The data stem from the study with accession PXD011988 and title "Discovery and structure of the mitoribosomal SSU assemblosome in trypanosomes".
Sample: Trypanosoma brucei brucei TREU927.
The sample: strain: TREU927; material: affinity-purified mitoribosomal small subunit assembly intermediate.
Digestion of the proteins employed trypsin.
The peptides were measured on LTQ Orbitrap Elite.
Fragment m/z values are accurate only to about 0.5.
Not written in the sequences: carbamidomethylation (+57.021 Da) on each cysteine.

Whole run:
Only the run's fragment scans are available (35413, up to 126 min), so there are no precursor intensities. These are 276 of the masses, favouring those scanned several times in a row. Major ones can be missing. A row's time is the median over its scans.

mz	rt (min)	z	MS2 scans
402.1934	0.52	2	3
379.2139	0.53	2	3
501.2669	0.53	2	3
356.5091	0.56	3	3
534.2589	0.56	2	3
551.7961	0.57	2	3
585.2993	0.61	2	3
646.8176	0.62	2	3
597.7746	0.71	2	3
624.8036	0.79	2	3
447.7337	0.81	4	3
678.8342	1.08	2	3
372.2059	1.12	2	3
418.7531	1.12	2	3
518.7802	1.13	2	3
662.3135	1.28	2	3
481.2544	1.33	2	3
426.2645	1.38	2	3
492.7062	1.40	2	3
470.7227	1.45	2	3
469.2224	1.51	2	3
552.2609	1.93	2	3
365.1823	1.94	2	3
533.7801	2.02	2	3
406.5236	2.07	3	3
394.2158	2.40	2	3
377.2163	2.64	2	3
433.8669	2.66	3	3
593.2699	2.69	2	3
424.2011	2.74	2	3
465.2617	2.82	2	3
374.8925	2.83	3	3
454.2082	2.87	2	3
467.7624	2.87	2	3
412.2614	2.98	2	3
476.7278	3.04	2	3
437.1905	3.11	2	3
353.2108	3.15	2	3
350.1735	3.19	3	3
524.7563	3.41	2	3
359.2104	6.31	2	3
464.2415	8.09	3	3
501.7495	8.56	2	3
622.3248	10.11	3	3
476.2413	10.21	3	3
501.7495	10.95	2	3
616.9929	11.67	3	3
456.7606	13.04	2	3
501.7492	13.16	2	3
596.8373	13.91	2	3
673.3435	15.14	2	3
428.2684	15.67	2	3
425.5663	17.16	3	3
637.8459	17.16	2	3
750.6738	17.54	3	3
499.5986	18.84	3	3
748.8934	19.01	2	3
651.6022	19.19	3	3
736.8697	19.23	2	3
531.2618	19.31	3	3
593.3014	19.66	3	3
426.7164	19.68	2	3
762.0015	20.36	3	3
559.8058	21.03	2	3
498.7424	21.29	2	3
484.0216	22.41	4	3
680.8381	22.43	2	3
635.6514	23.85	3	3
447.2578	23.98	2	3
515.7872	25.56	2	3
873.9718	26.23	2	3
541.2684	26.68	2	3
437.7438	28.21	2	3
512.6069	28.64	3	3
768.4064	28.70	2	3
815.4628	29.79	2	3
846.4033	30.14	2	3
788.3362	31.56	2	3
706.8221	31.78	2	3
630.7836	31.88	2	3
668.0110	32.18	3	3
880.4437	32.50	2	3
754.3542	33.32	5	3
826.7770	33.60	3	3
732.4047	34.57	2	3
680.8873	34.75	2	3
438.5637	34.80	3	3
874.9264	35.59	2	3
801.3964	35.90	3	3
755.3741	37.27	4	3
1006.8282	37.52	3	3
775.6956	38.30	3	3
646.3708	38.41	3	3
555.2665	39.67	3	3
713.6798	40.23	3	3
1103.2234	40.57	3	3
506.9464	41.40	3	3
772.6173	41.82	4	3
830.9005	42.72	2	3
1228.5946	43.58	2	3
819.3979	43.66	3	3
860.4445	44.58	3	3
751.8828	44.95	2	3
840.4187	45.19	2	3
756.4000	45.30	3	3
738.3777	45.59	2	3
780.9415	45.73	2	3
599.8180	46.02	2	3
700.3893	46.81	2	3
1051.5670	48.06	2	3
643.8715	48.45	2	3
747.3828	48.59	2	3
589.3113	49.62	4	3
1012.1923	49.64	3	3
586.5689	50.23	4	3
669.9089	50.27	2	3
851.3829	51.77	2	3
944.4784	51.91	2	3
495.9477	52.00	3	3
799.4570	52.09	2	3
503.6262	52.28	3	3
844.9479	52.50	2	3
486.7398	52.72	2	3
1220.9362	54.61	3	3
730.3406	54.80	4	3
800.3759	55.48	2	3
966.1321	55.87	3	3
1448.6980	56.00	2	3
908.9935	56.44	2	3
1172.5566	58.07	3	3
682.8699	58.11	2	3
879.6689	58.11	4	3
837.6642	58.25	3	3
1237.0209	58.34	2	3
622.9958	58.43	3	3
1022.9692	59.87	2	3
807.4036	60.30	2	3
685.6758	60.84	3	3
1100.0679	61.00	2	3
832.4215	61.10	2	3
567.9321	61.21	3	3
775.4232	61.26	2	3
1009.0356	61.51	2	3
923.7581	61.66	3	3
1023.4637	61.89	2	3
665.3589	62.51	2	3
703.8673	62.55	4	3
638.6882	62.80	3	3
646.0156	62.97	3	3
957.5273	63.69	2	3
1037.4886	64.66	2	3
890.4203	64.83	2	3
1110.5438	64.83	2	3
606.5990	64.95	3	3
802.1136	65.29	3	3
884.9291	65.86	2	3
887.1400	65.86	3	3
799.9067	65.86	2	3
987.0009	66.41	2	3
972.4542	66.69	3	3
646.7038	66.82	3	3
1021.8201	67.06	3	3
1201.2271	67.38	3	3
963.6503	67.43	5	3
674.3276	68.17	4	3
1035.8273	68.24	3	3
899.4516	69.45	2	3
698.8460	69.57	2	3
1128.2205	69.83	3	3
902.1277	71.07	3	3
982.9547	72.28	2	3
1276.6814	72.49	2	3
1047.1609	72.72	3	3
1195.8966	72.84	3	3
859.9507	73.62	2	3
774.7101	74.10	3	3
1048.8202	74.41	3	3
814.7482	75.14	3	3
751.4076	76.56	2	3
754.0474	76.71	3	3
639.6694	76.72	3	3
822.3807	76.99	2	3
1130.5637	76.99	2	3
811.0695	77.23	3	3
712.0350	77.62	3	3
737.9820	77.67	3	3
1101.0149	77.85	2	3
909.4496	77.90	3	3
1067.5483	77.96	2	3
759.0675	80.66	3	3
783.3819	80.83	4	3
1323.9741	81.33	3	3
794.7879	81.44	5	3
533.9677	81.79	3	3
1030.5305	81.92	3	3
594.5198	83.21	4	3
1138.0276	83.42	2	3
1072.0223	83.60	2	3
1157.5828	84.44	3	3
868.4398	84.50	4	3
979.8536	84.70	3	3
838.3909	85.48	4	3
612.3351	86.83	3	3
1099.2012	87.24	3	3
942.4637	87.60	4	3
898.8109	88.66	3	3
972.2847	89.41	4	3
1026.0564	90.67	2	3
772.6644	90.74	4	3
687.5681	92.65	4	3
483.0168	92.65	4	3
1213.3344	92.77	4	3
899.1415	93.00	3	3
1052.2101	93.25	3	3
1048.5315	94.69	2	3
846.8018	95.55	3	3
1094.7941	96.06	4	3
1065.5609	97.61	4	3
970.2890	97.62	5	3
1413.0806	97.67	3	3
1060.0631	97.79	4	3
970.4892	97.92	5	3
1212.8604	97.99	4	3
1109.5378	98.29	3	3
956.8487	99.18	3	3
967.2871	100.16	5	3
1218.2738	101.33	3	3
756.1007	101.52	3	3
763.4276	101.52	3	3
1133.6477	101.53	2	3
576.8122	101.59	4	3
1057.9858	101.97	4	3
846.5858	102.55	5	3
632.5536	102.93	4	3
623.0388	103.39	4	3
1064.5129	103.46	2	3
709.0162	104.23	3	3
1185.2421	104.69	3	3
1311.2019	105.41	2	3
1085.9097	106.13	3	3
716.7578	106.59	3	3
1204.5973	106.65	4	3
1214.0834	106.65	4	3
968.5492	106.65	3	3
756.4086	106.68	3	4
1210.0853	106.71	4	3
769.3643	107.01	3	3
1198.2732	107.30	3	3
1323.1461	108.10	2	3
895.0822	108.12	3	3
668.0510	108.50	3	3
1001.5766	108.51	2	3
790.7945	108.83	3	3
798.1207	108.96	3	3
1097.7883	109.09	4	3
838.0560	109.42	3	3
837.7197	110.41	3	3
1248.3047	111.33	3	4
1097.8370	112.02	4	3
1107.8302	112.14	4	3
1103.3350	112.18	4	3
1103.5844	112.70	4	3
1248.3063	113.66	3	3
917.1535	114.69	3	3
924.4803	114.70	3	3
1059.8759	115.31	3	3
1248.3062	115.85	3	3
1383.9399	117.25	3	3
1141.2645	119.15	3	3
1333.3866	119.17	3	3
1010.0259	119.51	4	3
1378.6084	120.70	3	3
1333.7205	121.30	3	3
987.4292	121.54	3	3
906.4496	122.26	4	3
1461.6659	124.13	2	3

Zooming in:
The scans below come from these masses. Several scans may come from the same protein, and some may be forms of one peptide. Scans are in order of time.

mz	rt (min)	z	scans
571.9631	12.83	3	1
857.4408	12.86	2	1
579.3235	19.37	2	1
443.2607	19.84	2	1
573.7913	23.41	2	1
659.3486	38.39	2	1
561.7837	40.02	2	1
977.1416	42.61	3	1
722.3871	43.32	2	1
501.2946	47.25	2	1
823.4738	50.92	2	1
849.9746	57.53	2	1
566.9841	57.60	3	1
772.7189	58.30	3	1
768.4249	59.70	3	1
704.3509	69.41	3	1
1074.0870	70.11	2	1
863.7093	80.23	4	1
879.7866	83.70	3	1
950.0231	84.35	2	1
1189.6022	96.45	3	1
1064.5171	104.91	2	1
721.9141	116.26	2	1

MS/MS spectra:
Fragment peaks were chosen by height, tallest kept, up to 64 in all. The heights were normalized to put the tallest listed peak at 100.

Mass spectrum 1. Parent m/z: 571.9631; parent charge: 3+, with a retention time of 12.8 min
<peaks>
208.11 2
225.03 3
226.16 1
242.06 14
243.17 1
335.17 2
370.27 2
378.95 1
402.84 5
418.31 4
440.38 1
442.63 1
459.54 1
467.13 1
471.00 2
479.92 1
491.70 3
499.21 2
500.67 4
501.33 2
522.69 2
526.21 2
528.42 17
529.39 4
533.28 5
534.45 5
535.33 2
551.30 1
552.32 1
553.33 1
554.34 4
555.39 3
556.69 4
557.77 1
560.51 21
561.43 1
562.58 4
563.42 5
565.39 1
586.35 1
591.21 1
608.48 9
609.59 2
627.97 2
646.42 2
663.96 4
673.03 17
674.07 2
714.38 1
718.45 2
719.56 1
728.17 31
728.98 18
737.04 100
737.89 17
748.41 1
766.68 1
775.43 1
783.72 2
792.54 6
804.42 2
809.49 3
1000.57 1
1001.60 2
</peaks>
Possible identities:
1. LQQESKPEQLDSVGR - almost certain, 99%
From: ATP-dependent Clp protease subunit, heat shock protein 78 (HSP78), putative (10C8.315, Q587G1)
Matched peaks: b_2-NH3 (225.03), b_2 (242.06), b_3 (370.27), y_4 (418.31), b_4 (499.21), y_9²⁺ (500.67), y_14-H2O³⁺ (528.42), y_5 (533.28), y_11²⁺ (608.48), y_6 (646.42), y_12-H2O²⁺ (663.96), y_12²⁺ (673.03), y_13-H2O²⁺ (728.17), y_13²⁺ (737.04)

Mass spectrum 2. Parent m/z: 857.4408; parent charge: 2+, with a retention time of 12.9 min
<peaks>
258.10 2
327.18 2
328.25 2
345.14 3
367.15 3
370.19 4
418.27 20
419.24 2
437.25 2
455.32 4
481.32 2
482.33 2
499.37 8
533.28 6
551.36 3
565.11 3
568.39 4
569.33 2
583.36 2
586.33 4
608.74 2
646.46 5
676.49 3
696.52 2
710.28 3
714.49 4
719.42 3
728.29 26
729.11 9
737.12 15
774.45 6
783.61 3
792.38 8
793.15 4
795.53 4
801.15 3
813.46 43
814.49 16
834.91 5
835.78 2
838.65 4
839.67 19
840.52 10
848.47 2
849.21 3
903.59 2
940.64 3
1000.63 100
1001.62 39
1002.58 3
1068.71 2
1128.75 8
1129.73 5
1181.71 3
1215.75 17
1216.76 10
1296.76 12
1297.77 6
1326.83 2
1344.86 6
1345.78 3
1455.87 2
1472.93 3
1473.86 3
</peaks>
Same neutral mass as scan 1, at another charge and at about the same time. Recurring here: that scan's b_3, b_4, y_4, y_5, y_6 and y_13²⁺.
Possible identities:
1. LQQESKPEQLDSVGR - almost certain, 99%
From: ATP-dependent Clp protease subunit, heat shock protein 78 (HSP78), putative (10C8.315, Q587G1)
Matched peaks: b_3 (370.19), y_4 (418.27), y_4 iso1 (419.24), b_4-H2O (481.32), b_4 (499.37), y_5 (533.28), b_5-H2O (568.39), b_5 (586.33), y_6 (646.46), b_6-H2O (696.52), b_6 (714.49), y_13²⁺ (737.12), y_7 (774.45), a_7 (783.61), y_14²⁺ (801.15), y_8 (903.59), b_8 (940.64), y_9 (1000.63), y_9 iso1 (1001.62), b_9 (1068.71), y_10 (1128.75), y_10 iso1 (1129.73), b_10 (1181.71), y_11 (1215.75), y_11 iso1 (1216.76), b_11 (1296.76), b_11 iso1 (1297.77), y_12-H2O (1326.83), y_12 (1344.86), y_12 iso1 (1345.78), y_13-NH3 (1455.87), y_13 (1472.93), y_13 iso1 (1473.86)

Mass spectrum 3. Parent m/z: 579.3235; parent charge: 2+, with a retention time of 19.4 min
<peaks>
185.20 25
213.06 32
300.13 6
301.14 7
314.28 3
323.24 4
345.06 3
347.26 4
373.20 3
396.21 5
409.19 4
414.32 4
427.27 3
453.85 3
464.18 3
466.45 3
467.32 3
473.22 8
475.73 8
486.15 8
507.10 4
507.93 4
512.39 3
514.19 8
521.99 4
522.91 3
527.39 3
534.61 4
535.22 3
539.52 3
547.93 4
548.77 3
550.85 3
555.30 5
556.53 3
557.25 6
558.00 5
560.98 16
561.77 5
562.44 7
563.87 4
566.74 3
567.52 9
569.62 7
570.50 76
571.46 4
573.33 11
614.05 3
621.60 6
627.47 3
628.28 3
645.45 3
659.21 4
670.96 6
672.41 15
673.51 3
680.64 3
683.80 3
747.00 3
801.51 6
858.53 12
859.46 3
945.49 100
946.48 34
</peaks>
Possible identities:
1. IVSGEVPESIK - almost certain, 99%
From: ATP-dependent Clp protease subunit, heat shock protein 78 (HSP78), putative (10C8.315, Q587G1)
Matched peaks: a_2 (185.20), b_2 (213.06), b_3 (300.13), y_3 (347.26), y_9²⁺ (473.22), b_5 (486.15), y_5-H2O (555.30), precursor-H2O²⁺ (570.50), y_5 (573.33), y_6 (672.41), y_6 iso1 (673.51), y_7 (801.51), y_8 (858.53), y_8 iso1 (859.46), y_9 (945.49), y_9 iso1 (946.48)

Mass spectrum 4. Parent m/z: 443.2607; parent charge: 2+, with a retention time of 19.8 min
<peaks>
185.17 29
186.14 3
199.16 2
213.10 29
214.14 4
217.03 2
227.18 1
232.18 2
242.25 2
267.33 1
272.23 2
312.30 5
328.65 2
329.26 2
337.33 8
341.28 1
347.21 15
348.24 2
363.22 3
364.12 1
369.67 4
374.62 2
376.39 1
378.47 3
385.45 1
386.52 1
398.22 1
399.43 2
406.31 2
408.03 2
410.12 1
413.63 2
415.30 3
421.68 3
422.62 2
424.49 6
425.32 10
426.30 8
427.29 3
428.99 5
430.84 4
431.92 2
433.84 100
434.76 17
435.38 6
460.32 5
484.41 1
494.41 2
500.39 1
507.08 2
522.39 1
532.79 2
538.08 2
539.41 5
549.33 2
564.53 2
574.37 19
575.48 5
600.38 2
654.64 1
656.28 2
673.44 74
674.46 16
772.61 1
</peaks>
Possible identities:
1. IVVGGAVDR - highly likely, 95%
From: Uncharacterized protein (Tb06.4M18.340, Q584U7)
Matched peaks: a_2 (185.17), b_2 (213.10), y_2-H2O (272.23), b_3 (312.30), y_7²⁺ (337.33), b_5 (426.30), precursor-H2O²⁺ (433.84), y_4 (460.32), y_6 (574.37), y_6 iso1 (575.48), y_7 (673.44), y_7 iso1 (674.46)

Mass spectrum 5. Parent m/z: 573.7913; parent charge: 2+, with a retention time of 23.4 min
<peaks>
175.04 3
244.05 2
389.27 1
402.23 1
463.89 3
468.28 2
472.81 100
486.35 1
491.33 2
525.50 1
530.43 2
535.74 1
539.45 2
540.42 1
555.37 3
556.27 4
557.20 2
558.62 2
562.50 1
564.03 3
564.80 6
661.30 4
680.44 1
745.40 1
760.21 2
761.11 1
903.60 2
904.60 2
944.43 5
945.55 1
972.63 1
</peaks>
Possible identities:
1. AMPSVMQQVR - almost certain, 99%
From: ATP-dependent Clp protease subunit, heat shock protein 78 (HSP78), putative (10C8.315, Q587G1)
Matched peaks: y_8-H2O²⁺ (463.89), b_5-H2O (468.28), y_8²⁺ (472.81), precursor-H2O²⁺ (564.80), y_5 (661.30), y_6 (760.21)

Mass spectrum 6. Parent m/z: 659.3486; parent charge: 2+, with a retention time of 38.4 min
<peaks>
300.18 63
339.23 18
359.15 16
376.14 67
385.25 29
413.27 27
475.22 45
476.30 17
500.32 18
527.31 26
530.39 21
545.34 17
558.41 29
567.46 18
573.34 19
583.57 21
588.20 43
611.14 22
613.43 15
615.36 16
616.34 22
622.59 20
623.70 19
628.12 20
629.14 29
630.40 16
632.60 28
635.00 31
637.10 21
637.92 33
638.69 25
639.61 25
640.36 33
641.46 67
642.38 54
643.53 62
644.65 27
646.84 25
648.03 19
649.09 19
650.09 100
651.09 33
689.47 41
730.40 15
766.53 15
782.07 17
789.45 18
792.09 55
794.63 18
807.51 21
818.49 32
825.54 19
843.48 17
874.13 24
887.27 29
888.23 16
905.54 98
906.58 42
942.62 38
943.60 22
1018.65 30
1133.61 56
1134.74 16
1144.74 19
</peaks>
Possible identities:
1. ALDLSETLVNDK - almost certain, 99%
From: Leucine-rich repeat protein (LRRP), putative (TB927.1.5030, Q4GY77)
Matched peaks: b_3 (300.18), y_3-NH3 (359.15), y_3 (376.14), a_4 (385.25), b_4 (413.27), y_4 (475.22), y_4 iso1 (476.30), b_5 (500.32), y_10²⁺ (567.46), y_5 (588.20), precursor-H2O²⁺ (650.09), y_6 (689.47), b_7 (730.40), y_7 (818.49), b_8-H2O (825.54), b_8 (843.48), y_8 (905.54), y_8 iso1 (906.58), b_9 (942.62), b_9 iso1 (943.60), y_9 (1018.65), y_10 (1133.61), y_10 iso1 (1134.74)

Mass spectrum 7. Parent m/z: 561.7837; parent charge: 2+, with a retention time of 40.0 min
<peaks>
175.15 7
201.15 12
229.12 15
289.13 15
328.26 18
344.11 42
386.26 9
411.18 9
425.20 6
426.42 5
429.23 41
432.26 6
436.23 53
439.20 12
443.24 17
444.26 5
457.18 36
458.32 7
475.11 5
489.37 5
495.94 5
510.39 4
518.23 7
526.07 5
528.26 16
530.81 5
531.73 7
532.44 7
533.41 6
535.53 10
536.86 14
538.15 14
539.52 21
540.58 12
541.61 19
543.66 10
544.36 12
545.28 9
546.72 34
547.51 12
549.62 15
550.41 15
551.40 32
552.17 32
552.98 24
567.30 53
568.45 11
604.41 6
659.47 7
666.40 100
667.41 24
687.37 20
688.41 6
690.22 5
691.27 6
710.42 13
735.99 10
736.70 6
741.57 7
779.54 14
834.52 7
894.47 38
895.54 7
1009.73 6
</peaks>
Possible identities:
1. LDDIVMFNR - almost certain, 99%
From: ATP-dependent Clp protease subunit, heat shock protein 78 (HSP78), putative (10C8.315, Q587G1)
Matched peaks: y_1 (175.15), a_2 (201.15), b_2 (229.12), y_2 (289.13), b_3 (344.11), y_3 (436.23), b_4-H2O (439.20), b_4 (457.18), b_4 iso1 (458.32), y_4 (567.30), y_4 iso1 (568.45), y_5 (666.40), y_5 iso1 (667.41), b_6 (687.37), b_6 iso1 (688.41), y_6 (779.54), b_7 (834.52), y_7 (894.47), y_7 iso1 (895.54)

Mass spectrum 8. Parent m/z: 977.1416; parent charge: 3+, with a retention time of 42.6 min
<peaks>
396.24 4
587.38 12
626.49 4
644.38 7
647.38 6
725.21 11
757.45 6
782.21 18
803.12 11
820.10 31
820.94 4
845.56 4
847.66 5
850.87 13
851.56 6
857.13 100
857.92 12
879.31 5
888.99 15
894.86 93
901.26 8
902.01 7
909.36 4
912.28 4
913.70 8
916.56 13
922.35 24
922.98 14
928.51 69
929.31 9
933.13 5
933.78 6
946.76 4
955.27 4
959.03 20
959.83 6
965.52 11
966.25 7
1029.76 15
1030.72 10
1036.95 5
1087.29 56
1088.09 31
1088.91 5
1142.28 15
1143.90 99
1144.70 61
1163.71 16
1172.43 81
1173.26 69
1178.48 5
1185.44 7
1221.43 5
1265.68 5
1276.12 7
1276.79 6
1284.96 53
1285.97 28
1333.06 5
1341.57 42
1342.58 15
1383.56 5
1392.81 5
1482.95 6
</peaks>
Possible identities:
1. DGEVFVHQNHDAVRPVDAADLGPQLTE - almost certain, 99%
From: ATP-dependent Clp protease subunit, heat shock protein 78 (HSP78), putative (10C8.315, Q587G1)
Matched peaks: y_5 (587.38), y_6 (644.38), b_6 (647.38), b_13²⁺ or b_20³⁺ (725.21), y_7 (757.45), b_14²⁺ (803.12), b_15²⁺ (851.56), b_24³⁺ (857.13), b_25³⁺ (894.86), b_16²⁺ (901.26), b_8 (912.28), b_26³⁺ (928.51), b_19²⁺ (1029.76), b_20²⁺ (1087.29), y_21²⁺ (1142.28), b_21²⁺ (1143.90), b_10 or b_22-NH3²⁺ (1163.71), b_22²⁺ (1172.43), b_24²⁺ (1284.96), b_25²⁺ (1341.57)

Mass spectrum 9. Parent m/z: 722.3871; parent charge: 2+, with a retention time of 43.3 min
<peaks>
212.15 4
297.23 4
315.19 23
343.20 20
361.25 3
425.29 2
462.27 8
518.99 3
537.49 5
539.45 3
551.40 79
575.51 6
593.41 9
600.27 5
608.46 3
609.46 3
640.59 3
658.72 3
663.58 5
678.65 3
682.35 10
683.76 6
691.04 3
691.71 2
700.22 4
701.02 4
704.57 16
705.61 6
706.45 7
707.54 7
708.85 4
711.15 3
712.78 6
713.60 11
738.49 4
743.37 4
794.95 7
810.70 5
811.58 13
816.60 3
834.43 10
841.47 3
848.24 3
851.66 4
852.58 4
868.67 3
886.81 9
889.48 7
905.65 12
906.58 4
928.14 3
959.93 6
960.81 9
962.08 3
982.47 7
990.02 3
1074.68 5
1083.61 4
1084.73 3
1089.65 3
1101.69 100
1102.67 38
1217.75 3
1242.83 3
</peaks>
Possible identities:
1. ATGIPVAQLMTGER - almost certain, 99%
From: ATP-dependent Clp protease subunit, heat shock protein 78 (HSP78), putative (10C8.315, Q587G1)
Matched peaks: b_3-H2O (212.15), a_4 (315.19), b_4 (343.20), y_3 (361.25), y_4 (462.27), b_6 (539.45), y_10²⁺ (551.40), y_5 (593.41), y_6 (706.45), precursor-H2O²⁺ (713.60), b_8 (738.49), y_7-H2O (816.60), y_7 (834.43), b_9 (851.66), y_8 (905.65), y_8 iso1 (906.58), b_10 (982.47), y_10 (1101.69), y_10 iso1 (1102.67)

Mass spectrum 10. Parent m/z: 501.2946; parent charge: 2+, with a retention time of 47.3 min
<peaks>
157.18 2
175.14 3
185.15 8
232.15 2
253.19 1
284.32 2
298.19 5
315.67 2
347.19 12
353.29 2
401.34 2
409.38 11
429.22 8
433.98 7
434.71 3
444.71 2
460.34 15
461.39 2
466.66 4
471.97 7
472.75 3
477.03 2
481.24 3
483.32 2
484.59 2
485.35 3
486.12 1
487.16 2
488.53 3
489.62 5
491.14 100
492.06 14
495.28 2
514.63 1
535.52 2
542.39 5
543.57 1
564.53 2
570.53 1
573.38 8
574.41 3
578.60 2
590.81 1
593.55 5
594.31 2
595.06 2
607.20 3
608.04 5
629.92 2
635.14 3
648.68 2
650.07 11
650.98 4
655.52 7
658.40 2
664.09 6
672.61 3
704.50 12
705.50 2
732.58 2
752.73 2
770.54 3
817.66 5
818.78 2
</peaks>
Possible identities:
1. LAIMLLDGR - almost certain, 99%
From: ATP-dependent Clp protease subunit, heat shock protein 78 (HSP78), putative (10C8.315, Q587G1)
Matched peaks: y_1 (175.14), b_2 (185.15), y_2 (232.15), b_3 (298.19), y_3 (347.19), y_7²⁺ (409.38), b_4 (429.22), y_4 (460.34), y_4 iso1 (461.39), b_5 (542.39), b_5 iso1 (543.57), y_5 (573.38), y_5 iso1 (574.41), b_6 (655.52), y_6 (704.50), y_6 iso1 (705.50), b_7 (770.54)

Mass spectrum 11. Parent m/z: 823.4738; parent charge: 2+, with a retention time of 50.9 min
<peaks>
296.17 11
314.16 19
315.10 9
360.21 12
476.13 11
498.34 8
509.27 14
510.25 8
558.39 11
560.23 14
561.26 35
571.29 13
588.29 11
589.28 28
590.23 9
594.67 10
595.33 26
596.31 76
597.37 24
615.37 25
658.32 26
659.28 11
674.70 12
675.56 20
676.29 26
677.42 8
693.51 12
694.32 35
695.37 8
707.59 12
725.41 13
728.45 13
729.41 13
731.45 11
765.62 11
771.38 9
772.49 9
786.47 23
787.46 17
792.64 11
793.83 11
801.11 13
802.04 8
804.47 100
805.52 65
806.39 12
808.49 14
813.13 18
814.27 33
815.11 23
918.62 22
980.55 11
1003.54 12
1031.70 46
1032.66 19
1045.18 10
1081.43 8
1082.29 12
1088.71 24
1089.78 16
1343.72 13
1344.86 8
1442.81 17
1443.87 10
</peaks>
Possible identities:
1. RPLGSFLFLGPTGVGK - almost certain, 99%
From: ATP-dependent Clp protease subunit, heat shock protein 78 (HSP78), putative (10C8.315, Q587G1)
Matched peaks: y_4 (360.21), y_6 (558.39), y_7 (615.37), b_6 (658.32), b_6 iso1 (659.28), y_8 (728.45), b_7 (771.38), precursor-H2O²⁺ (814.27), b_8 (918.62), b_9 (1031.70), b_9 iso1 (1032.66), b_10 (1088.71), b_10 iso1 (1089.78), b_13 (1343.72), b_13 iso1 (1344.86), b_14 (1442.81), b_14 iso1 (1443.87)

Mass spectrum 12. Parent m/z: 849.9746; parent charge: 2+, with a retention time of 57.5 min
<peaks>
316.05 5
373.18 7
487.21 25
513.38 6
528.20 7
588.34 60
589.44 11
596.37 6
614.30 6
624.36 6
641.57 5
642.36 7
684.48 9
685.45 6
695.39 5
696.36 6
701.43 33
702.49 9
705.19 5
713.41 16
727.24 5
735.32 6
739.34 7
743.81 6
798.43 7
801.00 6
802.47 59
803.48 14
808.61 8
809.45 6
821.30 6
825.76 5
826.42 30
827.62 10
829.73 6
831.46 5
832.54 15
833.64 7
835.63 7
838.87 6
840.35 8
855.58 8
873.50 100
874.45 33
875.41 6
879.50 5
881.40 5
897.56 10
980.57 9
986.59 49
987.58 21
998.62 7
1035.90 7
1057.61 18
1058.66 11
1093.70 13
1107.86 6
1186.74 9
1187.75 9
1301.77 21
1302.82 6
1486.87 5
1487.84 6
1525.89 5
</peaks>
Possible identities:
1. VLGQDEAIATITNVVR - almost certain, 99%
From: ATP-dependent Clp protease subunit, heat shock protein 78 (HSP78), putative (10C8.315, Q587G1)
Matched peaks: y_3 (373.18), y_4 (487.21), b_5 (513.38), y_5 (588.34), y_5 iso1 (589.44), a_6 (614.30), b_6-H2O (624.36), b_6 (642.36), y_6-NH3 (684.48), b_7-H2O (695.39), b_7-NH3 (696.36), y_6 (701.43), y_6 iso1 (702.49), b_7 (713.41), y_14²⁺ (743.81), a_8 (798.43), y_7 (802.47), y_7 iso1 (803.48), b_8 (826.42), b_8 iso1 (827.62), y_8-H2O (855.58), y_8 (873.50), y_8 iso1 (874.45), b_9-H2O (879.50), b_9 (897.56), b_10-H2O (980.57), y_9 (986.59), y_9 iso1 (987.58), b_10 (998.62), y_10 (1057.61), y_10 iso1 (1058.66), b_11-H2O (1093.70), y_11 (1186.74), y_12 (1301.77), y_12 iso1 (1302.82), y_14 (1486.87), y_14 iso1 (1487.84)

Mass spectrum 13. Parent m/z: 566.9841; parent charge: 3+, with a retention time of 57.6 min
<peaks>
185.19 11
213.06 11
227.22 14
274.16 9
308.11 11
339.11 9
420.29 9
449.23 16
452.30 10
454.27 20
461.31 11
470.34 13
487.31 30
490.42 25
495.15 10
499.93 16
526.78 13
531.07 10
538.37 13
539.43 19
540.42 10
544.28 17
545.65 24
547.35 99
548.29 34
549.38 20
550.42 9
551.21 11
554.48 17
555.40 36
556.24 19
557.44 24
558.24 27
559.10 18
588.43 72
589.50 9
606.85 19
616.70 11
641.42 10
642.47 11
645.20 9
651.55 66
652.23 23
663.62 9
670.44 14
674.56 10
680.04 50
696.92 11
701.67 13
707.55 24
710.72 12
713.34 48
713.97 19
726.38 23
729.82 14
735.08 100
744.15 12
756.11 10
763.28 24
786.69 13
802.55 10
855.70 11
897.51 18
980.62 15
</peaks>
The same neutral mass as scan 12, at another charge and at about the same time. Recurring here: scan 12's b_9, y_4, y_5, y_7 and y_14²⁺.
Possible identities:
1. VLGQDEAIATITNVVR - almost certain, 99%
From: ATP-dependent Clp protease subunit, heat shock protein 78 (HSP78), putative (10C8.315, Q587G1)
Matched peaks: a_2 (185.19), b_2 (213.06), y_2 (274.16), b_9²⁺ (449.23), y_4-NH3 (470.34), y_4 (487.31), b_10²⁺ (499.93), b_11-H2O²⁺ (547.35), y_5 (588.43), y_5 iso1 (589.50), b_12²⁺ (606.85), b_6 or y_12-H2O²⁺ (642.47), y_12²⁺ (651.55), b_7 or b_14²⁺ (713.34), y_14-H2O²⁺ (735.08), y_14²⁺ (744.15), b_15²⁺ (763.28), y_7 (802.55), b_9 (897.51)

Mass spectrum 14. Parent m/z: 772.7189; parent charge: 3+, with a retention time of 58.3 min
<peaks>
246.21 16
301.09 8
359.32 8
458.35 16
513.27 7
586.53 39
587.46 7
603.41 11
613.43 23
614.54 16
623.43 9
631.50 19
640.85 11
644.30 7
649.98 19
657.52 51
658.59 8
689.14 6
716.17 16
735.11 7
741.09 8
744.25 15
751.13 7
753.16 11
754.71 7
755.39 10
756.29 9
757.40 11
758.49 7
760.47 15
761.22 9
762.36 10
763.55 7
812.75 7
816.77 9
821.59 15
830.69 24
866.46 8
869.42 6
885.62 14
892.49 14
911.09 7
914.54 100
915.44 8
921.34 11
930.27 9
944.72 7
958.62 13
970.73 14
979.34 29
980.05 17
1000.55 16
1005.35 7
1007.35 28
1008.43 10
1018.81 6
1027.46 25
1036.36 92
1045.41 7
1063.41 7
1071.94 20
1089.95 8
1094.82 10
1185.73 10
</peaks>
Possible identities:
1. TENFLTHDSVTADDIAQVIAR - almost certain, 99%
From: ATP-dependent Clp protease subunit, heat shock protein 78 (HSP78), putative (10C8.315, Q587G1)
Matched peaks: y_2 (246.21), y_3 (359.32), y_4 (458.35), y_5 (586.53), b_11²⁺ (623.43), b_12-H2O²⁺ (649.98), y_6 (657.52), y_6 iso1 (658.59), b_15-H2O²⁺ (821.59), b_15²⁺ (830.69), y_8 (885.62), b_17²⁺ (930.27), b_8 (958.62), b_18-H2O²⁺ (970.73), y_9 (1000.55), b_19²⁺ (1036.36), b_9 (1045.41)

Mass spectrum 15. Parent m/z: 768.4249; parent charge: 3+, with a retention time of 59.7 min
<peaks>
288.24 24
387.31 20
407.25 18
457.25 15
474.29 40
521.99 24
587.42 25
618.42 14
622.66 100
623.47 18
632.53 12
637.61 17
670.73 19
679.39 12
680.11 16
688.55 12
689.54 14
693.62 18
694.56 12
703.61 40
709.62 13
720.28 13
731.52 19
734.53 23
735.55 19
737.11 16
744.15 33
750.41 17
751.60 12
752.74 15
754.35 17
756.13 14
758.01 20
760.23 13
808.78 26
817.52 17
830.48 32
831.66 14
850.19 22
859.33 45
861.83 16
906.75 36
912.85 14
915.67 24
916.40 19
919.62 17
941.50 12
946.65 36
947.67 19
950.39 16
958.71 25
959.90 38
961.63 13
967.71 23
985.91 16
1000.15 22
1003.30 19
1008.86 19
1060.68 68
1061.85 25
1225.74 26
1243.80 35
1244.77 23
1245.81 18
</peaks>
Possible identities:
1. RFQSVLVTEPTVEETISVLR - almost certain, 99%
From: ATP-dependent Clp protease subunit, heat shock protein 78 (HSP78), putative (10C8.315, Q587G1)
Matched peaks: y_2 (288.24), y_3 (387.31), y_4 (474.29), y_5 (587.42), b_5 (618.42), y_11²⁺ (622.66), b_12²⁺ (679.39), y_6 (688.55), b_6 (731.52), b_13²⁺ (744.15), b_14²⁺ (808.78), y_7 (817.52), b_7 (830.48), b_7 iso1 (831.66), b_15²⁺ (859.33), b_16-H2O²⁺ (906.75), b_16²⁺ (915.67), y_8 (946.65), y_8 iso1 (947.67), b_18²⁺ (1008.86), b_9 (1060.68), b_9 iso1 (1061.85), y_11-H2O (1225.74), y_11 (1243.80), y_11 iso1 (1244.77)

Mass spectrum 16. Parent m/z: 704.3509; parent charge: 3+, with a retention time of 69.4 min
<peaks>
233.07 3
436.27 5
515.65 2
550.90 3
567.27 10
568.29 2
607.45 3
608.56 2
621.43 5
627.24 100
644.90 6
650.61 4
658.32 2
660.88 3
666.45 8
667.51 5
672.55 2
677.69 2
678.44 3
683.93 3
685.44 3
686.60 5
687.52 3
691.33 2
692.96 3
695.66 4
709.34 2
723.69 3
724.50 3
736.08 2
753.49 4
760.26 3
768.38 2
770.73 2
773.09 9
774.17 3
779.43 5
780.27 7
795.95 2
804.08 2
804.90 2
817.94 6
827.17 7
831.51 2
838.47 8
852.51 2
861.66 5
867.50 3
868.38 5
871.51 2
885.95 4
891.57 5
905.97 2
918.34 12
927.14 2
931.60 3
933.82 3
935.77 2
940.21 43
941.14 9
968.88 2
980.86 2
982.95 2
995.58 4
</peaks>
Relative to scan 7, the neutral mass is about 988.48 Da heavier. Shared peaks include that scan's y_3, y_4, y_5 and y_6.
Possible identities:
1. MTPEFINRLDDIVMFNR - almost certain, 99%
From: ATP-dependent Clp protease subunit, heat shock protein 78 (HSP78), putative (10C8.315, Q587G1)
Matched peaks: b_2 (233.07), y_3 (436.27), y_4 (567.27), y_4 iso1 (568.29), y_15³⁺ (627.24), y_5 (666.45), y_12²⁺ (753.49), b_13²⁺ (773.09), y_6 (779.43), b_14²⁺ (838.47), y_14²⁺ (891.57), y_15²⁺ (940.21)

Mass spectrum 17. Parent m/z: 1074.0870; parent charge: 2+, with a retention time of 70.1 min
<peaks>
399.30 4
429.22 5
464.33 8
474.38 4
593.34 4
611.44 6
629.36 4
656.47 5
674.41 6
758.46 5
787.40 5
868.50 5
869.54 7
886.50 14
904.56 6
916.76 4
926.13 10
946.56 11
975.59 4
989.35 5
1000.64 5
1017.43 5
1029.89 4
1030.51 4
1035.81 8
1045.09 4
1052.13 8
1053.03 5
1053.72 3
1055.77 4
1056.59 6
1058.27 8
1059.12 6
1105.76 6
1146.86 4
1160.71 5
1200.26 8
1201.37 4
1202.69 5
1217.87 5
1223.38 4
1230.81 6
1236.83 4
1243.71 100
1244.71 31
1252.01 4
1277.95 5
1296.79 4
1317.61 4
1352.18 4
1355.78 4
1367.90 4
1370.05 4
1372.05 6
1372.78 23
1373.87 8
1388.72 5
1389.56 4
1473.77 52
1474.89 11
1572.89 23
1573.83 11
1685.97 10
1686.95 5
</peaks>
Relative to scan 15, the neutral mass is about 156.09 Da lighter. Recurring here: scan 15's y_4, y_8 and y_11. Moved by the same mass: scan 15's b_7 to 674.41 (b_6 here), b_9 to 904.56 (b_8 here).
Possible identities:
1. FQSVLVTEPTVEETISVLR - almost certain, 99%
From: ATP-dependent Clp protease subunit, heat shock protein 78 (HSP78), putative (10C8.315, Q587G1)
Matched peaks: y_4 (474.38), b_6-H2O (656.47), b_6 (674.41), b_7-NH3 (758.46), b_8-H2O (886.50), b_8 (904.56), y_8 (946.56), y_18²⁺ (1000.64), y_11 (1243.71), y_11 iso1 (1244.71), y_12-NH3 (1355.78), y_12 (1372.78), y_12 iso1 (1373.87), y_13 (1473.77), y_13 iso1 (1474.89), y_14 (1572.89), y_14 iso1 (1573.83), y_15 (1685.97), y_15 iso1 (1686.95)

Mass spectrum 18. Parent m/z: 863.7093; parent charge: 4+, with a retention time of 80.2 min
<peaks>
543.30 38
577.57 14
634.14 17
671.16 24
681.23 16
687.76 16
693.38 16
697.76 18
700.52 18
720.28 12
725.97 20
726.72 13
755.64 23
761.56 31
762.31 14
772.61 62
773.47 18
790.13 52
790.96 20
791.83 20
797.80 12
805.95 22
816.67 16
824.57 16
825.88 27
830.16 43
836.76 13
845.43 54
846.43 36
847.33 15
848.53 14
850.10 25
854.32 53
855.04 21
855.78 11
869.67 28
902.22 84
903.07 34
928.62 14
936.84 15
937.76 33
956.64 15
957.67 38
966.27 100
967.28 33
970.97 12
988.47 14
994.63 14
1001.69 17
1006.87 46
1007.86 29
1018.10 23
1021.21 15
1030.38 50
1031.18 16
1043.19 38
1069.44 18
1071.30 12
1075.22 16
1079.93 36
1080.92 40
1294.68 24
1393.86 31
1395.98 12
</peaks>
Possible identities:
1. VILFIDELHTLVGAGASGDGSMDAANLLKPSLAR - almost certain, 99%
From: ATP-dependent Clp protease subunit, heat shock protein 78 (HSP78), putative (10C8.315, Q587G1)
Matched peaks: y_5 (543.30), y_11²⁺ (577.57), y_13²⁺ (700.52), y_23³⁺ (720.28), b_13²⁺ (725.97), b_14²⁺ (761.56), y_15²⁺ (772.61), b_15²⁺ (790.13), y_16²⁺ or b_7 (830.16), y_18²⁺ (902.22), y_19²⁺ (937.76), y_20²⁺ (966.27), y_9-NH3 (994.63), y_21²⁺ (1001.69), b_21-H2O²⁺ (1018.10), y_22²⁺ (1030.38), y_31³⁺ (1043.19), y_23²⁺ (1079.93), y_32³⁺ (1080.92), b_11 (1294.68), b_12 (1393.86)

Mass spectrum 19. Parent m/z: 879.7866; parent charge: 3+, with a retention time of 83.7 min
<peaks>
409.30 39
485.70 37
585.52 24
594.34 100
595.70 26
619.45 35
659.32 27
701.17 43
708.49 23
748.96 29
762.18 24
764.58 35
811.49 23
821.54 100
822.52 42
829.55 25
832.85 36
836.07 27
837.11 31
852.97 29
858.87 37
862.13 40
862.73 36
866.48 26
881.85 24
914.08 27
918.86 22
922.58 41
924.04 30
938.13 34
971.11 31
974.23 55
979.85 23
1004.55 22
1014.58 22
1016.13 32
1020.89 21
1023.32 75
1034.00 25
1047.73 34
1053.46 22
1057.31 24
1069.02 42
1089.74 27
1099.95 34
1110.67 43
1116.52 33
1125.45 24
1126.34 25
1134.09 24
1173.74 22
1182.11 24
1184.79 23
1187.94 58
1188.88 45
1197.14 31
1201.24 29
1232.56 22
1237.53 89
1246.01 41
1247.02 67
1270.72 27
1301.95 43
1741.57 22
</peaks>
Possible identities:
1. VSALLSDEMLELVSNNTGGLGQYVK - highly likely, 90%
From: DUF7883 domain-containing protein (Tb07.22O10.150, Q57XQ2)
Matched peaks: y_3 (409.30), y_5 (594.34), y_12²⁺ (619.45), b_13²⁺ (701.17), y_7 (764.58), y_8 (821.54), y_8 iso1 (822.52), b_16²⁺ (858.87), y_9 (922.58), y_19²⁺ (1034.00), y_21²⁺ (1134.09), b_23-H2O²⁺ (1187.94), y_12 or b_24-H2O²⁺ (1237.53), b_24²⁺ (1246.01)

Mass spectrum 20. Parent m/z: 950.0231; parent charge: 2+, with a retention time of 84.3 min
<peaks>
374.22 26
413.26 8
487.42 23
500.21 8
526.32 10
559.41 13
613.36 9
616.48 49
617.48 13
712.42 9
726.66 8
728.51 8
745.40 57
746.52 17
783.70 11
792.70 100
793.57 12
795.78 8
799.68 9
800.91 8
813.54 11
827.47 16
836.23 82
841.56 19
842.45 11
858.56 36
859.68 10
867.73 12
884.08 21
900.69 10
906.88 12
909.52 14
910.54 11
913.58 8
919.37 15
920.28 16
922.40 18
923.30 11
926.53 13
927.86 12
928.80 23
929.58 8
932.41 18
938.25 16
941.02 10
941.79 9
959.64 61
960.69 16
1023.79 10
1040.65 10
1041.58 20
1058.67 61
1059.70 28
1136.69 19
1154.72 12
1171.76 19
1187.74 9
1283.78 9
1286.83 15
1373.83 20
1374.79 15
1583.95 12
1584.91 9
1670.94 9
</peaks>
Possible identities:
1. DISPISDIVTLEELNLK - almost certain, 99%
From: Leucine-rich repeat protein (LRRP), putative (TB927.1.5030, Q4GY77)
Matched peaks: y_3 (374.22), b_4 (413.26), y_4 (487.42), b_5 (526.32), b_6 (613.36), y_5 (616.48), y_5 iso1 (617.48), b_7 or y_6-NH3 (728.51), y_6 (745.40), y_6 iso1 (746.52), y_14²⁺ (792.70), a_8 (813.54), y_15²⁺ (836.23), b_8 or y_7-NH3 (841.56), y_7 (858.56), y_7 iso1 (859.68), precursor-H2O²⁺ (941.02), y_8 (959.64), y_8 iso1 (960.69), y_9-H2O (1040.65), b_10 (1041.58), y_9 (1058.67), y_9 iso1 (1059.70), b_11-H2O (1136.69), b_11 (1154.72), y_10 (1171.76), b_12 (1283.78), y_11 (1286.83), y_12 (1373.83), y_12 iso1 (1374.79), y_14 (1583.95), y_14 iso1 (1584.91), y_15 (1670.94)

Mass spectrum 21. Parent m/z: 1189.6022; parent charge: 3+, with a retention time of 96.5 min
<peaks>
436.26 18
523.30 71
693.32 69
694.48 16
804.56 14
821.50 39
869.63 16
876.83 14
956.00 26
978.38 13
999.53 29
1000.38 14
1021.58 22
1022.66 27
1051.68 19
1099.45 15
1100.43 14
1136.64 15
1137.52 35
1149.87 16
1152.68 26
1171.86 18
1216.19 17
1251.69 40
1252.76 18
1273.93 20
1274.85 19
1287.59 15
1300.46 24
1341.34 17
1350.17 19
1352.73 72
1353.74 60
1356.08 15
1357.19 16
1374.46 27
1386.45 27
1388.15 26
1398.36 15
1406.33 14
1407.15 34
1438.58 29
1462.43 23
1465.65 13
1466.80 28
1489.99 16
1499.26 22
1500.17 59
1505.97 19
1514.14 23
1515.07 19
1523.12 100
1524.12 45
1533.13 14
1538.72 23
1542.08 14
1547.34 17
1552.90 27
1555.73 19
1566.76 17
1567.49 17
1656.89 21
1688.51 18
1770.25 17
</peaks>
Possible identities:
1. DGVDALGQLPVLHLLDLSGTSITDDSLQGLSTCR - almost certain, 99%
From: Leucine-rich repeat protein (LRRP), putative (TB927.1.5030, Q4GY77)
Matched peaks: y_3 (436.26), y_4 (523.30), y_6 (693.32), y_6 iso1 (694.48), y_7 (821.50), b_9 (869.63), b_17-H2O²⁺ (876.83), y_18²⁺ (956.00), y_9 (1021.58), b_21²⁺ (1051.68), y_31³⁺ or b_22-H2O²⁺ (1099.45), y_10 (1136.64), b_23-H2O²⁺ (1149.87), b_24²⁺ (1216.19), y_11 (1251.69), y_11 iso1 (1252.76), b_25²⁺ (1273.93), y_25²⁺ (1350.17), y_12 (1352.73), y_12 iso1 (1353.74), y_26²⁺ (1406.33), y_13 (1465.65), y_28-H2O²⁺ (1489.99), y_28²⁺ (1499.26), b_30²⁺ (1523.12), b_15 (1542.08), y_14 (1552.90), y_29²⁺ (1555.73), b_31²⁺ (1566.76), b_16 (1656.89)

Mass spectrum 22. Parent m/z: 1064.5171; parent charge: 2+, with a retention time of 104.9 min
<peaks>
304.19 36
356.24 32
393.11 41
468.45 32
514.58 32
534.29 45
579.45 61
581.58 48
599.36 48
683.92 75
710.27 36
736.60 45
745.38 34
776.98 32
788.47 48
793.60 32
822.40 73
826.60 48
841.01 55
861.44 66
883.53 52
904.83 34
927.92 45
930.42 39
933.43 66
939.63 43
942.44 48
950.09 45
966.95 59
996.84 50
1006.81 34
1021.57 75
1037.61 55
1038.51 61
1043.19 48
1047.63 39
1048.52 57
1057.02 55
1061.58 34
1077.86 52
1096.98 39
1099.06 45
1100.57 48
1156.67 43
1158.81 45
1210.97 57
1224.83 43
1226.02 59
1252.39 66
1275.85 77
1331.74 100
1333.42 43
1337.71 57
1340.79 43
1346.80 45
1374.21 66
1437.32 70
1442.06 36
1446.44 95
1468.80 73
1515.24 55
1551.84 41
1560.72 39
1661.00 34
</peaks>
Possible identities: no peptide assigned

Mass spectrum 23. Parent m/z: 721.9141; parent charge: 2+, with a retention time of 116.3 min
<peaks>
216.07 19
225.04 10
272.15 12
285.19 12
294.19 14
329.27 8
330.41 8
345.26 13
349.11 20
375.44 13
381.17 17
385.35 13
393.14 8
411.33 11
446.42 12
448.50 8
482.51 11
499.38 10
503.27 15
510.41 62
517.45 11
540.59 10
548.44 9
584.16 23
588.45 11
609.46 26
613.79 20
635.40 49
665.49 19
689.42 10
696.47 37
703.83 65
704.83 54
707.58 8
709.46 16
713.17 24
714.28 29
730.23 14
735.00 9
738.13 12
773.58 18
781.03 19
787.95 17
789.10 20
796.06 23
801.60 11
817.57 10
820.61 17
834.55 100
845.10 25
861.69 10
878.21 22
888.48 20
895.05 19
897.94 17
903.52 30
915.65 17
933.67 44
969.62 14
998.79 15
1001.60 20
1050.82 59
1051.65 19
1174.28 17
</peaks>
Possible identities: unidentified

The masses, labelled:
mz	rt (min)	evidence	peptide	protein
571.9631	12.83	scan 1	LQQESKPEQLDSVGR	10C8.315
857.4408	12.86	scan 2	LQQESKPEQLDSVGR	10C8.315
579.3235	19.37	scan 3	IVSGEVPESIK	10C8.315
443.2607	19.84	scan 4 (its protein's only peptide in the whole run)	IVVGGAVDR	Tb06.4M18.340 (rests on one peptide)
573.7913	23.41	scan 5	AMPSVMQQVR	10C8.315
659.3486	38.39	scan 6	ALDLSETLVNDK	Leucine-rich repeat protein (LRRP), putative (Q4GY77)
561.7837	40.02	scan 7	LDDIVMFNR	10C8.315
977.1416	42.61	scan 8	DGEVFVHQNHDAVRPVDAADLGPQLTE	10C8.315
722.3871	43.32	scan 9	ATGIPVAQLMTGER	10C8.315
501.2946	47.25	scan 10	LAIMLLDGR	10C8.315
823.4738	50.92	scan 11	RPLGSFLFLGPTGVGK	10C8.315
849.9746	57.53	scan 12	VLGQDEAIATITNVVR	10C8.315
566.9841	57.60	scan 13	VLGQDEAIATITNVVR	10C8.315
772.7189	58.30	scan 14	TENFLTHDSVTADDIAQVIAR	10C8.315
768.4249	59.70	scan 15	RFQSVLVTEPTVEETISVLR	10C8.315
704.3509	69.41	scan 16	MTPEFINRLDDIVMFNR	10C8.315
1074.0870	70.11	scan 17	FQSVLVTEPTVEETISVLR	10C8.315
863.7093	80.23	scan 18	VILFIDELHTLVGAGASGDGSMDAANLLKPSLAR	10C8.315
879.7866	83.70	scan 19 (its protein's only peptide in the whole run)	VSALLSDEMLELVSNNTGGLGQYVK	Tb07.22O10.150 (rests on one peptide)
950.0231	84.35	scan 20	DISPISDIVTLEELNLK	Leucine-rich repeat protein (LRRP), putative (Q4GY77)
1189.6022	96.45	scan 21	DGVDALGQLPVLHLLDLSGTSITDDSLQGLSTCR	Leucine-rich repeat protein (LRRP), putative (Q4GY77)
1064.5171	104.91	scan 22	not assigned	-
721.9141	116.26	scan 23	not assigned	-

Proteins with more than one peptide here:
- Scans 1, 2, 3, 5, 7, 8, 9, 10, 11, 12, 13, 14, 15, 16, 17 and 18: 14 peptides of ATP-dependent Clp protease subunit, heat shock protein 78 (HSP78), putative (10C8.315, Q587G1). These scans cover residues 158-168, 208-241, 268-287, 339-353, 458-492, 506-521, 532-547, 673-682, 685-701, 765-773 and 786-812 of its 812 residues.
- Scans 6, 20 and 21: 3 peptides of Leucine-rich repeat protein (LRRP), putative (TB927.1.5030, Q4GY77). These scans cover residues 187-198, 363-379 and 625-658 of its 735 residues.